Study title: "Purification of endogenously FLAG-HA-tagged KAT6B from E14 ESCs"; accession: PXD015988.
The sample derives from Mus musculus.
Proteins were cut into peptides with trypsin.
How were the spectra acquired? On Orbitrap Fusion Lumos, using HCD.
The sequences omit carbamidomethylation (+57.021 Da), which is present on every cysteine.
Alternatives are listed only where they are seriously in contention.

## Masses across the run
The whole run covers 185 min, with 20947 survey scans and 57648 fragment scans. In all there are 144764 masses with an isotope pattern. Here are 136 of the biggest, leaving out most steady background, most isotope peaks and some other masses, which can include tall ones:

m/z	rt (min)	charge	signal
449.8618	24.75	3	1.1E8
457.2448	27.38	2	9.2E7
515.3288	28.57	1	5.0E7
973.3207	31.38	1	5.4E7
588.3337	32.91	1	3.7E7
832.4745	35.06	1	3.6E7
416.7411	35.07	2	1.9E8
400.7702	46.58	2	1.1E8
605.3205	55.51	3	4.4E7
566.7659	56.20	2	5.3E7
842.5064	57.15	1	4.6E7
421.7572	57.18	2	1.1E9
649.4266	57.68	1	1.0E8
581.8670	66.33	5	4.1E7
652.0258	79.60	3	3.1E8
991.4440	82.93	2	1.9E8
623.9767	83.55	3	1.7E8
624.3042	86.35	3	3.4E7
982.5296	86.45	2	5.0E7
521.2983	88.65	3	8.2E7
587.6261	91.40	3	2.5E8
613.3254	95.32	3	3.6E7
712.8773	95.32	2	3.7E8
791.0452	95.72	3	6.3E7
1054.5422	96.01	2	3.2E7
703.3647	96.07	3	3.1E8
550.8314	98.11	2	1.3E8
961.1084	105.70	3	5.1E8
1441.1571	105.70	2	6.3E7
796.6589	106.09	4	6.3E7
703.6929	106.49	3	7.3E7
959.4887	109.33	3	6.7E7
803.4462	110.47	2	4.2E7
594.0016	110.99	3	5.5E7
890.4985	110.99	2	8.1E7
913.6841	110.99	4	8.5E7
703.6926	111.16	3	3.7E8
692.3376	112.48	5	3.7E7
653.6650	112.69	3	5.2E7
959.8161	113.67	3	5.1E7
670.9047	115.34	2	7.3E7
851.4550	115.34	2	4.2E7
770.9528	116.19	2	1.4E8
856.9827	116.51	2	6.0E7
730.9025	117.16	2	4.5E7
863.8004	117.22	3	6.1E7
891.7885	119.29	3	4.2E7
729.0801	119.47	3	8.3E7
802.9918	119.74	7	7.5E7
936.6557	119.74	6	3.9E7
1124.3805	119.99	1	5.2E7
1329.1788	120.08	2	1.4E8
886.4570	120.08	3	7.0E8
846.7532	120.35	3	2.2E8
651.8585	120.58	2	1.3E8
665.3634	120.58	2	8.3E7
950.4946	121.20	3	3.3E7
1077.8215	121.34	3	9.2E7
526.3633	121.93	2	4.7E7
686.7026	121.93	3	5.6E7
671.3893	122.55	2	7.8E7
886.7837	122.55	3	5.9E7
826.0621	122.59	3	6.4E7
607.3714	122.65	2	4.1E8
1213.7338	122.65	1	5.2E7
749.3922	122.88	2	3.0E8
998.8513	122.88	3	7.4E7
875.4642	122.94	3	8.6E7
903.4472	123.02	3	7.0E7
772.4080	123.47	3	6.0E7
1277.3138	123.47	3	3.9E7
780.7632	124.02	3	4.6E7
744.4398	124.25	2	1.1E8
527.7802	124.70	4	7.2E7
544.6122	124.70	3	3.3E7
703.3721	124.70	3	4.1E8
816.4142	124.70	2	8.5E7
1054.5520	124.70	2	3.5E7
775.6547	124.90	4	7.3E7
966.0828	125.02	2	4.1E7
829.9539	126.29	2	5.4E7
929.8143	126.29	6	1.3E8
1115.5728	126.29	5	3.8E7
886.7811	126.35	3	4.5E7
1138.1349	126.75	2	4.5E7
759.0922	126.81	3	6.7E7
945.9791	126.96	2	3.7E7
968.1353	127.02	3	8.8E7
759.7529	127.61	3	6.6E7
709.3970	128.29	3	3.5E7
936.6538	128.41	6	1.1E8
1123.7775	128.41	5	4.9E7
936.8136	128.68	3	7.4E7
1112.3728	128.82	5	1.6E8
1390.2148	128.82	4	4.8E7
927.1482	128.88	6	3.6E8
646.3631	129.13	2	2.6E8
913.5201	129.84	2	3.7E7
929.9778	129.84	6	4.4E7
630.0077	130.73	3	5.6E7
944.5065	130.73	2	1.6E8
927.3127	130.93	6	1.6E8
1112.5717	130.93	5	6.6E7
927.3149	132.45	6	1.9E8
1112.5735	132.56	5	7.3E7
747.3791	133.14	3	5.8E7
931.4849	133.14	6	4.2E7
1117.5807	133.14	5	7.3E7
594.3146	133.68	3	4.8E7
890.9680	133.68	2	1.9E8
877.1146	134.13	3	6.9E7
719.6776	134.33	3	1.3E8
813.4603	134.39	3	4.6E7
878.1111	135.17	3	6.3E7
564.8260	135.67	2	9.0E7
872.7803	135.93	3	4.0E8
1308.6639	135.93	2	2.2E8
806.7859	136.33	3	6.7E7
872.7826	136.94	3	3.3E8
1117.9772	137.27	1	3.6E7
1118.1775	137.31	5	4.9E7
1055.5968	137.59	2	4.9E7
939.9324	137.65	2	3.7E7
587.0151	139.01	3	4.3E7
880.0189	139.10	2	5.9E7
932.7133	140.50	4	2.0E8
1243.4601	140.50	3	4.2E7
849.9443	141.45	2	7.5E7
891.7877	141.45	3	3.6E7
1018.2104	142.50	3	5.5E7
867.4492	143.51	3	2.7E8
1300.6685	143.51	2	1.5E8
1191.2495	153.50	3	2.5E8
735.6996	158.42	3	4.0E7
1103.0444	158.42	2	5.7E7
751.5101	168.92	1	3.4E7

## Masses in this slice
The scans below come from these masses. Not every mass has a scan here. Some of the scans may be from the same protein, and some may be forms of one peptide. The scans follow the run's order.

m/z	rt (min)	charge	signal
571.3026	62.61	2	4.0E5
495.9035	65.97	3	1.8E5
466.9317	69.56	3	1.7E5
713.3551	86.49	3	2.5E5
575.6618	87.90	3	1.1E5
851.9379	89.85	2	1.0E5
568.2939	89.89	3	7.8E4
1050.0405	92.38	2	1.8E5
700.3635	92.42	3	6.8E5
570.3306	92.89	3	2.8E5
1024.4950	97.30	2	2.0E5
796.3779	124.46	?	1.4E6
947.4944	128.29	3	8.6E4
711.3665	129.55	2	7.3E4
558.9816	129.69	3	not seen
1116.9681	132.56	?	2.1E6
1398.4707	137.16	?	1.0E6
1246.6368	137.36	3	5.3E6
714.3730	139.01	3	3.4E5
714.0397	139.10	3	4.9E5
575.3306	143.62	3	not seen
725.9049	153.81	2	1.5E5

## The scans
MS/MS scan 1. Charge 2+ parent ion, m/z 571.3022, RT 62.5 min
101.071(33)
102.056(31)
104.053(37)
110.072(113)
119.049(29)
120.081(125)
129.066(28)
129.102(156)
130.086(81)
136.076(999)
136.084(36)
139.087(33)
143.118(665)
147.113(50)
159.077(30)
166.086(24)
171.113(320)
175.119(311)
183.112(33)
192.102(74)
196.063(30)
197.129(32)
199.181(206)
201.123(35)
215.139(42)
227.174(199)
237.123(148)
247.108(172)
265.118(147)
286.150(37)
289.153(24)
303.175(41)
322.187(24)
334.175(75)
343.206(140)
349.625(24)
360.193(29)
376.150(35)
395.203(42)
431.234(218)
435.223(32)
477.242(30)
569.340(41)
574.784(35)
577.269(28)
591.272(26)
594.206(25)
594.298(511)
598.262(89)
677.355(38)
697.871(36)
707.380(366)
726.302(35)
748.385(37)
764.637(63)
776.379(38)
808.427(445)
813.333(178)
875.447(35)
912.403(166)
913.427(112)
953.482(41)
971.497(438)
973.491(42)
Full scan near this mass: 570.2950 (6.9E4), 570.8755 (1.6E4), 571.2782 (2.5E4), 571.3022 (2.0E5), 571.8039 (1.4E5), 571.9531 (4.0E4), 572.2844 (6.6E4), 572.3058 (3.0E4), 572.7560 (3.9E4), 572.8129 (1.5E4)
Top hit: AVYTLYQQR, 0.99
Protein: Testis-expressed protein 10 (Tex10, Q3URQ0)
What each peak is:
136.076	immonium Y
143.118	a2+
594.298	y4+
808.427	y6+
971.497	y7+
707.380	y5+
171.113	b2+
175.119	y1+
431.234	y3+
247.108	int YT-H2O
237.123	int YT-CO
265.118	int YT
334.175	b3+
215.139	int TL
953.482	y7-H2O+
303.175	y2+
286.150	y2-NH3+
101.071	immonium Q
435.223	b4+
197.129	int TL-H2O
477.242	y7-H2O++
577.269	y4-NH3+
Likely interfering peptide: LLVSSEDYGR, charge 2, m/z 569.79; its peaks: b2+ 227.174, y3+ 395.203, y6+ 726.302, y7+ 813.333, y8+ 912.403

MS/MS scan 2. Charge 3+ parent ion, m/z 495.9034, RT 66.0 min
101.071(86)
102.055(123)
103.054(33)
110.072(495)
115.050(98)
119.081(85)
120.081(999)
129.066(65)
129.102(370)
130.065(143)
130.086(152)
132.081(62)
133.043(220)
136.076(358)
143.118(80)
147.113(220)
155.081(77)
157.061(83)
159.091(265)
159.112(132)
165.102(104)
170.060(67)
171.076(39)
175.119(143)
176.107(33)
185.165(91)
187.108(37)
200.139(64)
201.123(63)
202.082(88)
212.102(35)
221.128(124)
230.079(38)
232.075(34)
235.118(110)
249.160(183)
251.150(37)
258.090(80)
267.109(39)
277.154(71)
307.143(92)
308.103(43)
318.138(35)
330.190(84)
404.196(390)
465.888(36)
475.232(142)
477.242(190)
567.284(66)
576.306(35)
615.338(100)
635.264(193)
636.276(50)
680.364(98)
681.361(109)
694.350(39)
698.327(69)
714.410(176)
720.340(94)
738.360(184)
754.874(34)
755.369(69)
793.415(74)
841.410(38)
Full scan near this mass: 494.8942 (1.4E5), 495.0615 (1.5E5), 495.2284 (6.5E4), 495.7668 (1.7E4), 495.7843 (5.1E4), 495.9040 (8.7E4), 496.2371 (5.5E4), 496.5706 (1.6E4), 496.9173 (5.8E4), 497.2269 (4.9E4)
Top hit: HPLFEGGLCAPCK, 0.99
Protein: DNA (cytosine-5)-methyltransferase 3-like (Dnmt3l, Q9CWR8)
What each peak is:
120.081	immonium F
110.072	immonium H
404.196	y3+
129.102	y1-H2O+
133.043	immonium C(cam)
147.113	y1+
635.264	y5+
738.360	b7+
130.086	y1-NH3+
475.232	y4+
102.055	immonium E
235.118	b2+
720.340	b7-H2O+
307.143	y2+
330.190	b3-H2O+
318.138	y5++

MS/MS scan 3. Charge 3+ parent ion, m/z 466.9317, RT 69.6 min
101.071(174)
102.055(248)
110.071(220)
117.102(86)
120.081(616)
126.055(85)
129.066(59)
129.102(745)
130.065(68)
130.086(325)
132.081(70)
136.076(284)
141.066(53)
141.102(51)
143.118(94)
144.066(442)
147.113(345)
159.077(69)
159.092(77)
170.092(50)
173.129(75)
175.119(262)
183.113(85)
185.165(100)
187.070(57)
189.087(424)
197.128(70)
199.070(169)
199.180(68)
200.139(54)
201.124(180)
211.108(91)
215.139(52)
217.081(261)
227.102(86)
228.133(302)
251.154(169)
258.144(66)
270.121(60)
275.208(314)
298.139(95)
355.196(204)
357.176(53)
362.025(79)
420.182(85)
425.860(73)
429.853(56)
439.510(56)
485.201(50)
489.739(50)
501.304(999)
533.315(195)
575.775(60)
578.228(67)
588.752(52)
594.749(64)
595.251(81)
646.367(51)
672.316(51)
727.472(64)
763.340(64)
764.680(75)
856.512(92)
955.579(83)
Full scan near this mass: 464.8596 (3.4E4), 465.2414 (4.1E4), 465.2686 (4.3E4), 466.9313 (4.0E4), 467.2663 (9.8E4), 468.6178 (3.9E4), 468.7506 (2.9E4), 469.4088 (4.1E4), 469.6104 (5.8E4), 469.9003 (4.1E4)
Top hit: DTVQVELIPEKK, 0.99
Protein: Sorting nexin-8 (Snx8, Q8CFD4)
What each peak is:
501.304	y4+
129.102	y1-H2O+
189.087	a2+
147.113	y1+
130.086	y1-NH3+
275.208	y2+
217.081	b2+
102.055	immonium E
355.196	int PEK
533.315	y9-H2O++
101.071	immonium Q
199.070	b2-H2O+
251.154	y4++
298.139	b3-H2O+
856.512	y7+
955.579	y8+
727.472	y6+
357.176	int QVE
672.316	b6+

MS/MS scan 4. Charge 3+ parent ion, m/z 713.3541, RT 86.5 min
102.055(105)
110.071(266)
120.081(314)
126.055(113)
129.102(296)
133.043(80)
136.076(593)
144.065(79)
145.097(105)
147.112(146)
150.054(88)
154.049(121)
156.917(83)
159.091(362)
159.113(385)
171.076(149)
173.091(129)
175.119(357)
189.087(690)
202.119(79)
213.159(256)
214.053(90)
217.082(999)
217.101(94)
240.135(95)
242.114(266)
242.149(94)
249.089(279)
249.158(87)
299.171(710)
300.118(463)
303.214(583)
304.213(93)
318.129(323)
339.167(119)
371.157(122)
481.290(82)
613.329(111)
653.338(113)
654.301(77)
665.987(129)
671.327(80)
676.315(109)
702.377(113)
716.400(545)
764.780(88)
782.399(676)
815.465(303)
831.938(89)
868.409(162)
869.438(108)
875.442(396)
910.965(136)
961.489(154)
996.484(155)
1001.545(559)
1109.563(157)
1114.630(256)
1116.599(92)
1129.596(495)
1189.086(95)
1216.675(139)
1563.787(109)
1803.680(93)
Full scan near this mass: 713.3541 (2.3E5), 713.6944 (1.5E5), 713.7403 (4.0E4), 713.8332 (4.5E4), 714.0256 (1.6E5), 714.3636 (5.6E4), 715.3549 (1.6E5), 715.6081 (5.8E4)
Top hit: SETASVCSTTLWVGQLDKR, 0.99
Protein: SR-related and CTD-associated factor 4 (Scaf4, Q7TSH6)
What each peak is:
217.082	b2+
299.171	int GQL
189.087	a2+
782.399	y13++
303.214	y2+
1001.545	y8+
716.400	y6+
300.118	b3-H2O+
875.442	y15++
159.091	immonium W
175.119	y1+
318.129	b3+
815.465	y7+
1114.630	y9+
961.489	y17++
910.965	y16++
173.091	int TA
371.157	b4-H2O+
702.377	y12++
1563.787	y13+
102.055	immonium E
145.097	int TA-CO
242.149	int QL
831.938	y14++
133.043	immonium C(cam)

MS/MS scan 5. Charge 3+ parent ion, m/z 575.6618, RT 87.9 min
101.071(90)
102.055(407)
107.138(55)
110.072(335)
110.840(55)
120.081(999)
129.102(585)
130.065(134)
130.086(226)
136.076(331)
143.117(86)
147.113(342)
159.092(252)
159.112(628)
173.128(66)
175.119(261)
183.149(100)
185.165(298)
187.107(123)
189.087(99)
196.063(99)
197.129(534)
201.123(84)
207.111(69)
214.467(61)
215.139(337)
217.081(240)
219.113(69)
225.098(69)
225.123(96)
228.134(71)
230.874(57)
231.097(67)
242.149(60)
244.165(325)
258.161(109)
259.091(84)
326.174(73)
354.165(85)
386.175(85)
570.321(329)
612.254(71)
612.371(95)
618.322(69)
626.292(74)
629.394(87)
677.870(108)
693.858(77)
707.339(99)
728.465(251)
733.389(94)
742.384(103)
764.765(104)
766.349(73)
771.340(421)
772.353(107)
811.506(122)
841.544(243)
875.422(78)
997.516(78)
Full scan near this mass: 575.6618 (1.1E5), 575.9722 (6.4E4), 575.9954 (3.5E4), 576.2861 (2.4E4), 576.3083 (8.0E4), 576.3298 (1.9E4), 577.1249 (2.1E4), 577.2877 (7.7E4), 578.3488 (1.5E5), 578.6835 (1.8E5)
Top hit: SHM[Oxidation]LTNAILVQQIIK, 0.99
Protein: Testis-expressed protein 10 (Tex10, Q3URQ0)
What each peak is:
129.102	y1-H2O+
771.340	b7+
147.113	y1+
110.072	immonium H
728.465	y6+
841.544	y7+
130.086	y1-NH3+
612.371	y5-NH3+
733.389	b13++
101.071	immonium Q
629.394	y5+
386.175	b7++
997.516	b9+
225.098	b2+

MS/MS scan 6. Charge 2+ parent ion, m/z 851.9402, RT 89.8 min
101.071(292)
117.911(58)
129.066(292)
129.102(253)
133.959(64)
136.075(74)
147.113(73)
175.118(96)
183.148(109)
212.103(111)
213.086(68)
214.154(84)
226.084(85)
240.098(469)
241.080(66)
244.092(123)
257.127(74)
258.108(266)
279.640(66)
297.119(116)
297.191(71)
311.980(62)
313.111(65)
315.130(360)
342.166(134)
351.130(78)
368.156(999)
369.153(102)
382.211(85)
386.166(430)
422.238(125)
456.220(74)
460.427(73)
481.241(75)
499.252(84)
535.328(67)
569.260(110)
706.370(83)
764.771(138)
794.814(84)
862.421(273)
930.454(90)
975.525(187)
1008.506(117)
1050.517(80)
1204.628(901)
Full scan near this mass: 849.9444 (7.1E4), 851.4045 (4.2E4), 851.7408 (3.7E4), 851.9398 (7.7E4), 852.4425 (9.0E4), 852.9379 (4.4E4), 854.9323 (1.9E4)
Top hit: EQQLPVNEETLFQK, 0.90
Protein: Pogo transposable element with ZNF domain (Pogz, Q8BZH4)
What each peak is:
368.156	b3-H2O+
1204.628	y10+
240.098	b2-H2O+
386.166	b3+
101.071	immonium Q
258.108	b2+
129.102	y1-H2O+
422.238	y3+
244.092	int NE
1008.506	y8+
569.260	int PVNEE
226.084	int NE-H2O
499.252	b4+
481.241	b4-H2O+
257.127	int QQ
147.113	y1+
535.328	y4+
241.080	b2-NH3+

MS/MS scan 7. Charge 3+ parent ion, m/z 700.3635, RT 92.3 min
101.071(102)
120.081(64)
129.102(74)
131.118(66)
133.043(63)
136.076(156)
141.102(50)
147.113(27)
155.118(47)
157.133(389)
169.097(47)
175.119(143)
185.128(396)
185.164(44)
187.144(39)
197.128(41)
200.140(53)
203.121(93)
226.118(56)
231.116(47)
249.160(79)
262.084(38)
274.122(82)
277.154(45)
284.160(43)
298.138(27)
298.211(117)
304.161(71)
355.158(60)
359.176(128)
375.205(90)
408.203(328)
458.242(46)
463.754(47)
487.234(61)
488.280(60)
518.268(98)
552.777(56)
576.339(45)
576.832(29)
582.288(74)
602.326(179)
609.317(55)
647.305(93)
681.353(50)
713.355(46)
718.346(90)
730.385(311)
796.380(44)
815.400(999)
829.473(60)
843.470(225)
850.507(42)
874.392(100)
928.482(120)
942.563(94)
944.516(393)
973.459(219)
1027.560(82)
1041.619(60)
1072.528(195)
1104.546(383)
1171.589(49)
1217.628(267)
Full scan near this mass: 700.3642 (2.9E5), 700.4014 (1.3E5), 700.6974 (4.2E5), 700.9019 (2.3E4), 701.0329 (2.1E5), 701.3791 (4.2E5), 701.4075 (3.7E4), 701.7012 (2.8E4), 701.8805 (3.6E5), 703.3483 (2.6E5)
Top hit: IYDPQEGAVVVLPAESQQR, 0.99
Protein: Testis-expressed protein 10 (Tex10, Q3URQ0)
What each peak is:
815.400	y7+
408.203	y7++
973.459	b9+
1072.528	b10+
136.076	immonium Y
175.119	y1+
928.482	y8+
298.211	int VVV
101.071	immonium Q
874.392	b8+
518.268	y4+
647.305	y5+
718.346	y6+
1027.560	y9+
249.160	a2+
582.288	int PQEGAV
355.158	int PQE
1171.589	b11+
277.154	b2+
298.138	int PAE

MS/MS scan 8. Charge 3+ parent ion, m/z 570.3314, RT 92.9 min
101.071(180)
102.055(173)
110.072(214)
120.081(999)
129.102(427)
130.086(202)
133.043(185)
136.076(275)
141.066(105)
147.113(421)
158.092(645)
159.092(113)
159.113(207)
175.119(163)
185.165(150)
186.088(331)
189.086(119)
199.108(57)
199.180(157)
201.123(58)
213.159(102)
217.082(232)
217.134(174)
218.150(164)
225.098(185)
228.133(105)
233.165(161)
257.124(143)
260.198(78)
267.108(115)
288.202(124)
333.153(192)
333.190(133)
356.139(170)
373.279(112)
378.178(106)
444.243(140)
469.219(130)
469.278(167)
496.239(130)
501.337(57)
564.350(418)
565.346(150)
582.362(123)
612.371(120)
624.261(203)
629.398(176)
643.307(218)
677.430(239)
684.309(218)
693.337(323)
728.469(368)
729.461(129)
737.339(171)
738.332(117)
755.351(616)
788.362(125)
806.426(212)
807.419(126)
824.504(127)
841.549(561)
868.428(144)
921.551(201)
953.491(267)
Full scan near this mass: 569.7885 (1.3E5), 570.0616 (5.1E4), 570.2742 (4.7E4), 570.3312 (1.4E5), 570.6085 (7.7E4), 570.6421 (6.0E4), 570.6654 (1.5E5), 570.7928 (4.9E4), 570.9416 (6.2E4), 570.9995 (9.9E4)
Relative to scan 5, this peptide measures about 15.99 Da lighter. The peaks in common include scan 5's b2+, y1+, y5+, y6+ and y7+. Moved by the same mass, divided by the ion's charge: that scan's b7+ to 755.351, b7++ to 378.178.
Top hit: SHMLTNAILVQQIIK, 0.99
Protein: Testis-expressed protein 10 (Tex10, Q3URQ0)
What each peak is:
755.351	b7+
841.549	y7+
129.102	y1-H2O+
147.113	y1+
728.469	y6+
677.430	y12++
684.309	b6+
110.072	immonium H
130.086	y1-NH3+
225.098	b2+
101.071	immonium Q
629.398	y5+
737.339	b7-H2O+
356.139	b3+
469.278	int LVQQ
868.428	b8+
469.219	b4+
612.371	y5-NH3+
738.332	b7-NH3+
373.279	y3+
378.178	b7++
260.198	y2+
501.337	y4+

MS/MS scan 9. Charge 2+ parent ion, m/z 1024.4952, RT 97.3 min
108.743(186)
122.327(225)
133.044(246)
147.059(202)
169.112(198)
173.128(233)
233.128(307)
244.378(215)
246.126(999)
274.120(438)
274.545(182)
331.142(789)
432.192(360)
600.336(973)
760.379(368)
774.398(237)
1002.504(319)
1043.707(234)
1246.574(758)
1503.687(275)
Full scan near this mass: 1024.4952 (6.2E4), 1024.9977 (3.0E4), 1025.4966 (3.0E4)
Top hit: CLGTLGTVDEDLSSPENLK, 0.90
Protein: Testis-expressed protein 10 (Tex10, Q3URQ0)
What each peak is:
246.126	a2+
600.336	y5+
331.142	b3+
1246.574	y11+
274.120	b2+
432.192	b4+
1002.504	y9+
133.044	a1+
774.398	y7+

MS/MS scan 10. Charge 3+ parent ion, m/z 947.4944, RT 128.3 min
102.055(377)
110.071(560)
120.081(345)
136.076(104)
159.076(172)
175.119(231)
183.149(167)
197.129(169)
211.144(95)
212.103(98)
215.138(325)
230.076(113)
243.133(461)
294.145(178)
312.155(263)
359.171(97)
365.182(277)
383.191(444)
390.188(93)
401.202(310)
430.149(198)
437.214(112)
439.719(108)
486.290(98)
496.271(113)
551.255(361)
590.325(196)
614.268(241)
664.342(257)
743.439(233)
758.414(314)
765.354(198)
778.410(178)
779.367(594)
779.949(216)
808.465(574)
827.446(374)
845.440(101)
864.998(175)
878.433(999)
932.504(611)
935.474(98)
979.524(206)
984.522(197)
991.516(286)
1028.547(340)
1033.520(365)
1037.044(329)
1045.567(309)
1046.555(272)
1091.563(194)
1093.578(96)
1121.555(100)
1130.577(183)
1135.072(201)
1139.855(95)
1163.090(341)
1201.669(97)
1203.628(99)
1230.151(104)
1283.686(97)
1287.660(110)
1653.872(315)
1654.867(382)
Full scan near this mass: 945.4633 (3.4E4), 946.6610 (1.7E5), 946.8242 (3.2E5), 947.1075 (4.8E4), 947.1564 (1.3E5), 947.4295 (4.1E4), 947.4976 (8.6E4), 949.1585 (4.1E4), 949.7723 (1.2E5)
Top hit: ELSALGSDTTPLPSWAALHLSTWGSLK via the M+2 peak, 0.90
Protein: Sorting nexin-8 (Snx8, Q8CFD4)
What each peak is:
932.504	y17++
110.071	immonium H
243.133	b2+
383.191	b4-H2O+
1654.867	y15+ isotope
102.055	a1+
827.446	y15++
1163.090	y22++
1028.547	y9+
215.138	a2+
1653.872	y15+
401.202	b4+
312.155	b3-H2O+
590.325	y5+
778.410	y7+
496.271	b5-H2O+
1283.686	y12+

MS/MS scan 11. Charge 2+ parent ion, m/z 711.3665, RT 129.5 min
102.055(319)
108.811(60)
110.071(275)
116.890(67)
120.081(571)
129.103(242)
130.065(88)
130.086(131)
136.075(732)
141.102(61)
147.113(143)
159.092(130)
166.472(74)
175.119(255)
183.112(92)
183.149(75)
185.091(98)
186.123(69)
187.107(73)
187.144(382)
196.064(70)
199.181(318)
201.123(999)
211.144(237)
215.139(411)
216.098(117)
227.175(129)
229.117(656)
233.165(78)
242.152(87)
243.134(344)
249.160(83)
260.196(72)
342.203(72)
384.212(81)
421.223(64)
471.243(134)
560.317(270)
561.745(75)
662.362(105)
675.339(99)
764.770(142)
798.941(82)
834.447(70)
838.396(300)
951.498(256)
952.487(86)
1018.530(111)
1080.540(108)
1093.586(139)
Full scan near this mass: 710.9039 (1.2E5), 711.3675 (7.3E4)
Top hit: DILELYDWNLK, 0.99
Protein: Ribonuclease 3 (Drosha, Q5HZJ0)
What each peak is:
201.123	a2+
136.075	immonium Y
229.117	b2+
215.139	int LE-CO
243.134	int LE
102.055	immonium E
199.181	int IL-CO
838.396	y6+
560.317	y4+
951.498	y7+
129.103	y1-H2O+
147.113	y1+
471.243	b4+
130.086	y1-NH3+
159.092	immonium W
227.175	int IL
1080.540	y8+
675.339	y5+
260.196	y2+
342.203	b3+

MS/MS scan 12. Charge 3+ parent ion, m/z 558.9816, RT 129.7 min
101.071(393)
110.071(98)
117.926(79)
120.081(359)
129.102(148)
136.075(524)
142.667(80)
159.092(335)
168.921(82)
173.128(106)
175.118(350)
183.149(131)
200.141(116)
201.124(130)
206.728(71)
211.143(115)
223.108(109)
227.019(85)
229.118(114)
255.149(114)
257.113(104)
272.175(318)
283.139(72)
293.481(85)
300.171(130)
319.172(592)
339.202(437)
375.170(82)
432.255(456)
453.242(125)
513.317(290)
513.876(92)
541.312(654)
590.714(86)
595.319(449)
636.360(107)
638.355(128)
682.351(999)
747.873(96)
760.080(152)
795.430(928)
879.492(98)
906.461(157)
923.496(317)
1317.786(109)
Top hit: WLAGLPLQLSYLGSR via the M+1 peak, 0.99
Protein: Testis-expressed protein 10 (Tex10, Q3URQ0)
What each peak is:
682.351	y6+
795.430	y7+
541.312	b5+
319.172	y3+
136.075	immonium Y
432.255	y4+
595.319	y5+
339.202	int PLQ
101.071	immonium Q
175.118	y1+
159.092	immonium W
272.175	a2+
923.496	y8+
513.317	a5+
906.461	y8-NH3+
183.149	int LP-CO
300.171	b2+
201.124	int LS
453.242	y8-H2O++
211.143	int LP
173.128	int LS-CO

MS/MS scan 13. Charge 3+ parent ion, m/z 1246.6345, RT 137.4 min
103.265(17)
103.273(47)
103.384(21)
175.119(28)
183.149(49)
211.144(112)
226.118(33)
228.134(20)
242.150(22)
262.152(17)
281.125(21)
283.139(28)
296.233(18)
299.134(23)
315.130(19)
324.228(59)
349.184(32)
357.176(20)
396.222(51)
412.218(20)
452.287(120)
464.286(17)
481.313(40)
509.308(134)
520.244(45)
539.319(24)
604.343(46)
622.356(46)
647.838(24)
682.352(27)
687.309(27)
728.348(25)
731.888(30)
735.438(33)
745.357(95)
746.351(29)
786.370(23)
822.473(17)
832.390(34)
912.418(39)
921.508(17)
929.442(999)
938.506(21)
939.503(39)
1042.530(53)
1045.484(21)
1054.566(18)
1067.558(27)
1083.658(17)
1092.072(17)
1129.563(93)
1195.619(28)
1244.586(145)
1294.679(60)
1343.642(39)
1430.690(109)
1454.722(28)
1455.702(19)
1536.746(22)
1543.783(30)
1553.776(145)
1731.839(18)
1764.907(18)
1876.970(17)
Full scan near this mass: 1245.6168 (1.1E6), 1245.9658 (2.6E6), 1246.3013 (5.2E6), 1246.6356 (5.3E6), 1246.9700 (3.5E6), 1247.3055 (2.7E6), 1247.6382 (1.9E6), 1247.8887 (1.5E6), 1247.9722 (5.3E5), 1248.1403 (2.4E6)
Top hit: [Gln->pyro-Glu]-QIHNQDLPLSMIVAIDEISLFLDTEVLSSDDRK, 0.60
Protein: Pogo transposable element with ZNF domain (Pogz, Q8BZH4), if the peptide is right
What each peak is:
929.442	b8+
1129.563	b10+
324.228	int LPL
1042.530	b9+
912.418	b8-NH3+
832.390	b7+
1543.783	b14+
357.176	int QDL

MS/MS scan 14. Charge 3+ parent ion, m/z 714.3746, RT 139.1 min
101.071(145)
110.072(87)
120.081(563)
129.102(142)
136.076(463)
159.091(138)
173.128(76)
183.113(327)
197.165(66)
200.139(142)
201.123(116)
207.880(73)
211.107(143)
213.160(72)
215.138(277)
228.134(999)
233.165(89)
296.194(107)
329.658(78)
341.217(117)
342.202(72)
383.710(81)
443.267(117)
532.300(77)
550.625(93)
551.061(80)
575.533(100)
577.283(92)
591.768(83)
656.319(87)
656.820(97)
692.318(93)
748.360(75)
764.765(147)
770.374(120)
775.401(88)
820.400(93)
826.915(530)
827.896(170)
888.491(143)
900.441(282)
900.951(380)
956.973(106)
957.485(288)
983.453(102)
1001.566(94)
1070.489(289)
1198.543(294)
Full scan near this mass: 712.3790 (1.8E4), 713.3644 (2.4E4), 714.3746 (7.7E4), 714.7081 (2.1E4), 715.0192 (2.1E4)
Top hit: LNLFLDLLQSYKDLCER via the M+1 peak, 0.99
Protein: Sorting nexin-8 (Snx8, Q8CFD4)
What each peak is:
228.134	b2+
120.081	immonium F
826.915	y13++
136.076	immonium Y
900.951	y14++ isotope
1198.543	y9+
1070.489	y8+
900.441	y14++
101.071	immonium Q
211.107	b2-NH3+
200.139	a2+
770.374	y12++
341.217	b3+
983.453	y7+
656.820	y10++ isotope
820.400	y6+
577.283	y4+
656.319	y10++
342.202	int LDL

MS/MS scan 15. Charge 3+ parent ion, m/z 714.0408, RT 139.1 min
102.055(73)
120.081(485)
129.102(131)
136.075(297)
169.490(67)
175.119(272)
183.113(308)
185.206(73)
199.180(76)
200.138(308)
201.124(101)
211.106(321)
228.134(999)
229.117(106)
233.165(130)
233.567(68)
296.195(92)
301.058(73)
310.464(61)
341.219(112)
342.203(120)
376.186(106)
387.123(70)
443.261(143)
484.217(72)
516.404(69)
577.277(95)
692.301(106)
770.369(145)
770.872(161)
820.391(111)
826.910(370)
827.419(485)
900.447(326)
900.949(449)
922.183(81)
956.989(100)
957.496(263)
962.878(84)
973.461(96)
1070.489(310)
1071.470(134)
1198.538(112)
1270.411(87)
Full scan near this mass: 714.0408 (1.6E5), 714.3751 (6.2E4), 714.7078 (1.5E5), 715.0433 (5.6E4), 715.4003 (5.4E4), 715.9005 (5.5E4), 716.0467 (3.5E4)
Top hit: LNLFLDLLQSYKDLCER, 0.99
Protein: Sorting nexin-8 (Snx8, Q8CFD4)
What each peak is:
228.134	b2+
120.081	immonium F
827.419	y13++ isotope
900.949	y14++ isotope
826.910	y13++
900.447	y14++
211.106	b2-NH3+
1070.489	y8+
200.138	a2+
136.075	immonium Y
175.119	y1+
770.872	y12++ isotope
770.369	y12++
342.203	int LDL
341.219	b3+
1198.538	y9+
820.391	y6+
229.117	int LD
692.301	y5+
376.186	int FLD
201.124	int LD-CO
956.989	y15++
577.277	y4+
102.055	immonium E

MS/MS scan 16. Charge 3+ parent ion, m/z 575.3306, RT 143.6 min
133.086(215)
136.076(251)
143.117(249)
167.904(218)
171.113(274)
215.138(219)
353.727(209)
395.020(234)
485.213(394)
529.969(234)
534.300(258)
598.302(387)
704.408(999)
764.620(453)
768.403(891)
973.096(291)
Top hit: LGSSLAVTLIGILYM[Oxidation]R via the M+1 peak, 0.90
Protein: Testis-expressed protein 10 (Tex10, Q3URQ0)
What each peak is:
704.408	y6-CH4SO+
768.403	y6+
485.213	y3+
598.302	y4+
171.113	b2+
534.300	y4-CH4SO+
136.076	immonium Y
143.117	a2+
215.138	int TL

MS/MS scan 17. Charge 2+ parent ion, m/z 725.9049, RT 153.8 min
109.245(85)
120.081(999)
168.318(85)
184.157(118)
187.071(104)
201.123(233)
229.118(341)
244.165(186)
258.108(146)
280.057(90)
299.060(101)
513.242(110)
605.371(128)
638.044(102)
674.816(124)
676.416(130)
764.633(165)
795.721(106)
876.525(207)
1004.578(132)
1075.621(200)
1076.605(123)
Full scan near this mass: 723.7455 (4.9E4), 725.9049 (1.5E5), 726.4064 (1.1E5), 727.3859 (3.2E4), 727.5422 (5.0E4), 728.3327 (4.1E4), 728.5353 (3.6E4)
Top hit: DLFAQSLAGLLFR, 0.99
Protein: Ral GTPase-activating protein subunit alpha-2 (Ralgapa2, A3KGS3)
What each peak is:
120.081	immonium F
229.118	b2+
201.123	a2+
876.525	y8+
1075.621	y10+
1004.578	y9+
676.416	y6+
605.371	y5+

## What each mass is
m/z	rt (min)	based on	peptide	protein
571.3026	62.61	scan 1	AVYTLYQQR	Tex10
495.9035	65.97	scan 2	HPLFEGGLCAPCK	Dnmt3l
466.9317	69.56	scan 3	DTVQVELIPEKK	Snx8
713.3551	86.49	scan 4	SETASVCSTTLWVGQLDKR	Scaf4
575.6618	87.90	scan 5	SHM[Oxidation]LTNAILVQQIIK	Tex10
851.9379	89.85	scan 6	EQQLPVNEETLFQK	Pogz
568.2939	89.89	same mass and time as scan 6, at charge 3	EQQLPVNEETLFQK	Pogz
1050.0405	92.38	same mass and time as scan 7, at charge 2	IYDPQEGAVVVLPAESQQR	Tex10
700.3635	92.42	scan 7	IYDPQEGAVVVLPAESQQR	Tex10
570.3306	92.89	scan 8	SHMLTNAILVQQIIK	Tex10
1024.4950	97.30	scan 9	CLGTLGTVDEDLSSPENLK	Tex10
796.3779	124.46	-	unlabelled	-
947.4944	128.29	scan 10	ELSALGSDTTPLPSWAALHLSTWGSLK via the M+2 peak	Snx8
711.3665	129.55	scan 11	DILELYDWNLK	Drosha
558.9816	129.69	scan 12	WLAGLPLQLSYLGSR via the M+1 peak	Tex10
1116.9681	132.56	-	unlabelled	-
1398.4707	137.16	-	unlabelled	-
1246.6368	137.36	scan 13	[Gln->pyro-Glu]-QIHNQDLPLSMIVAIDEISLFLDTEVLSSDDRK (uncertain)	Pogz, if the peptide is right
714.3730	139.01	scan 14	LNLFLDLLQSYKDLCER via the M+1 peak	Snx8
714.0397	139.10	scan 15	LNLFLDLLQSYKDLCER	Snx8
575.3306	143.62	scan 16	LGSSLAVTLIGILYM[Oxidation]R via the M+1 peak	Tex10
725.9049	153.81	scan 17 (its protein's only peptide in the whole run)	DLFAQSLAGLLFR	Ralgapa2 (rests on one peptide)

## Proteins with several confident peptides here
- Scans 1, 5, 7, 8, 9, 12 and 16: 6 peptides of Testis-expressed protein 10 (Tex10, Q3URQ0). These scans cover residues 299-317, 504-512, 550-564, 598-616, 644-659 and 874-888 of its 928 residues.
- Scans 3, 10, 14 and 15: 3 peptides of Sorting nexin-8 (Snx8, Q8CFD4). These scans cover residues 70-81, 254-280 and 312-328 of its 459 residues.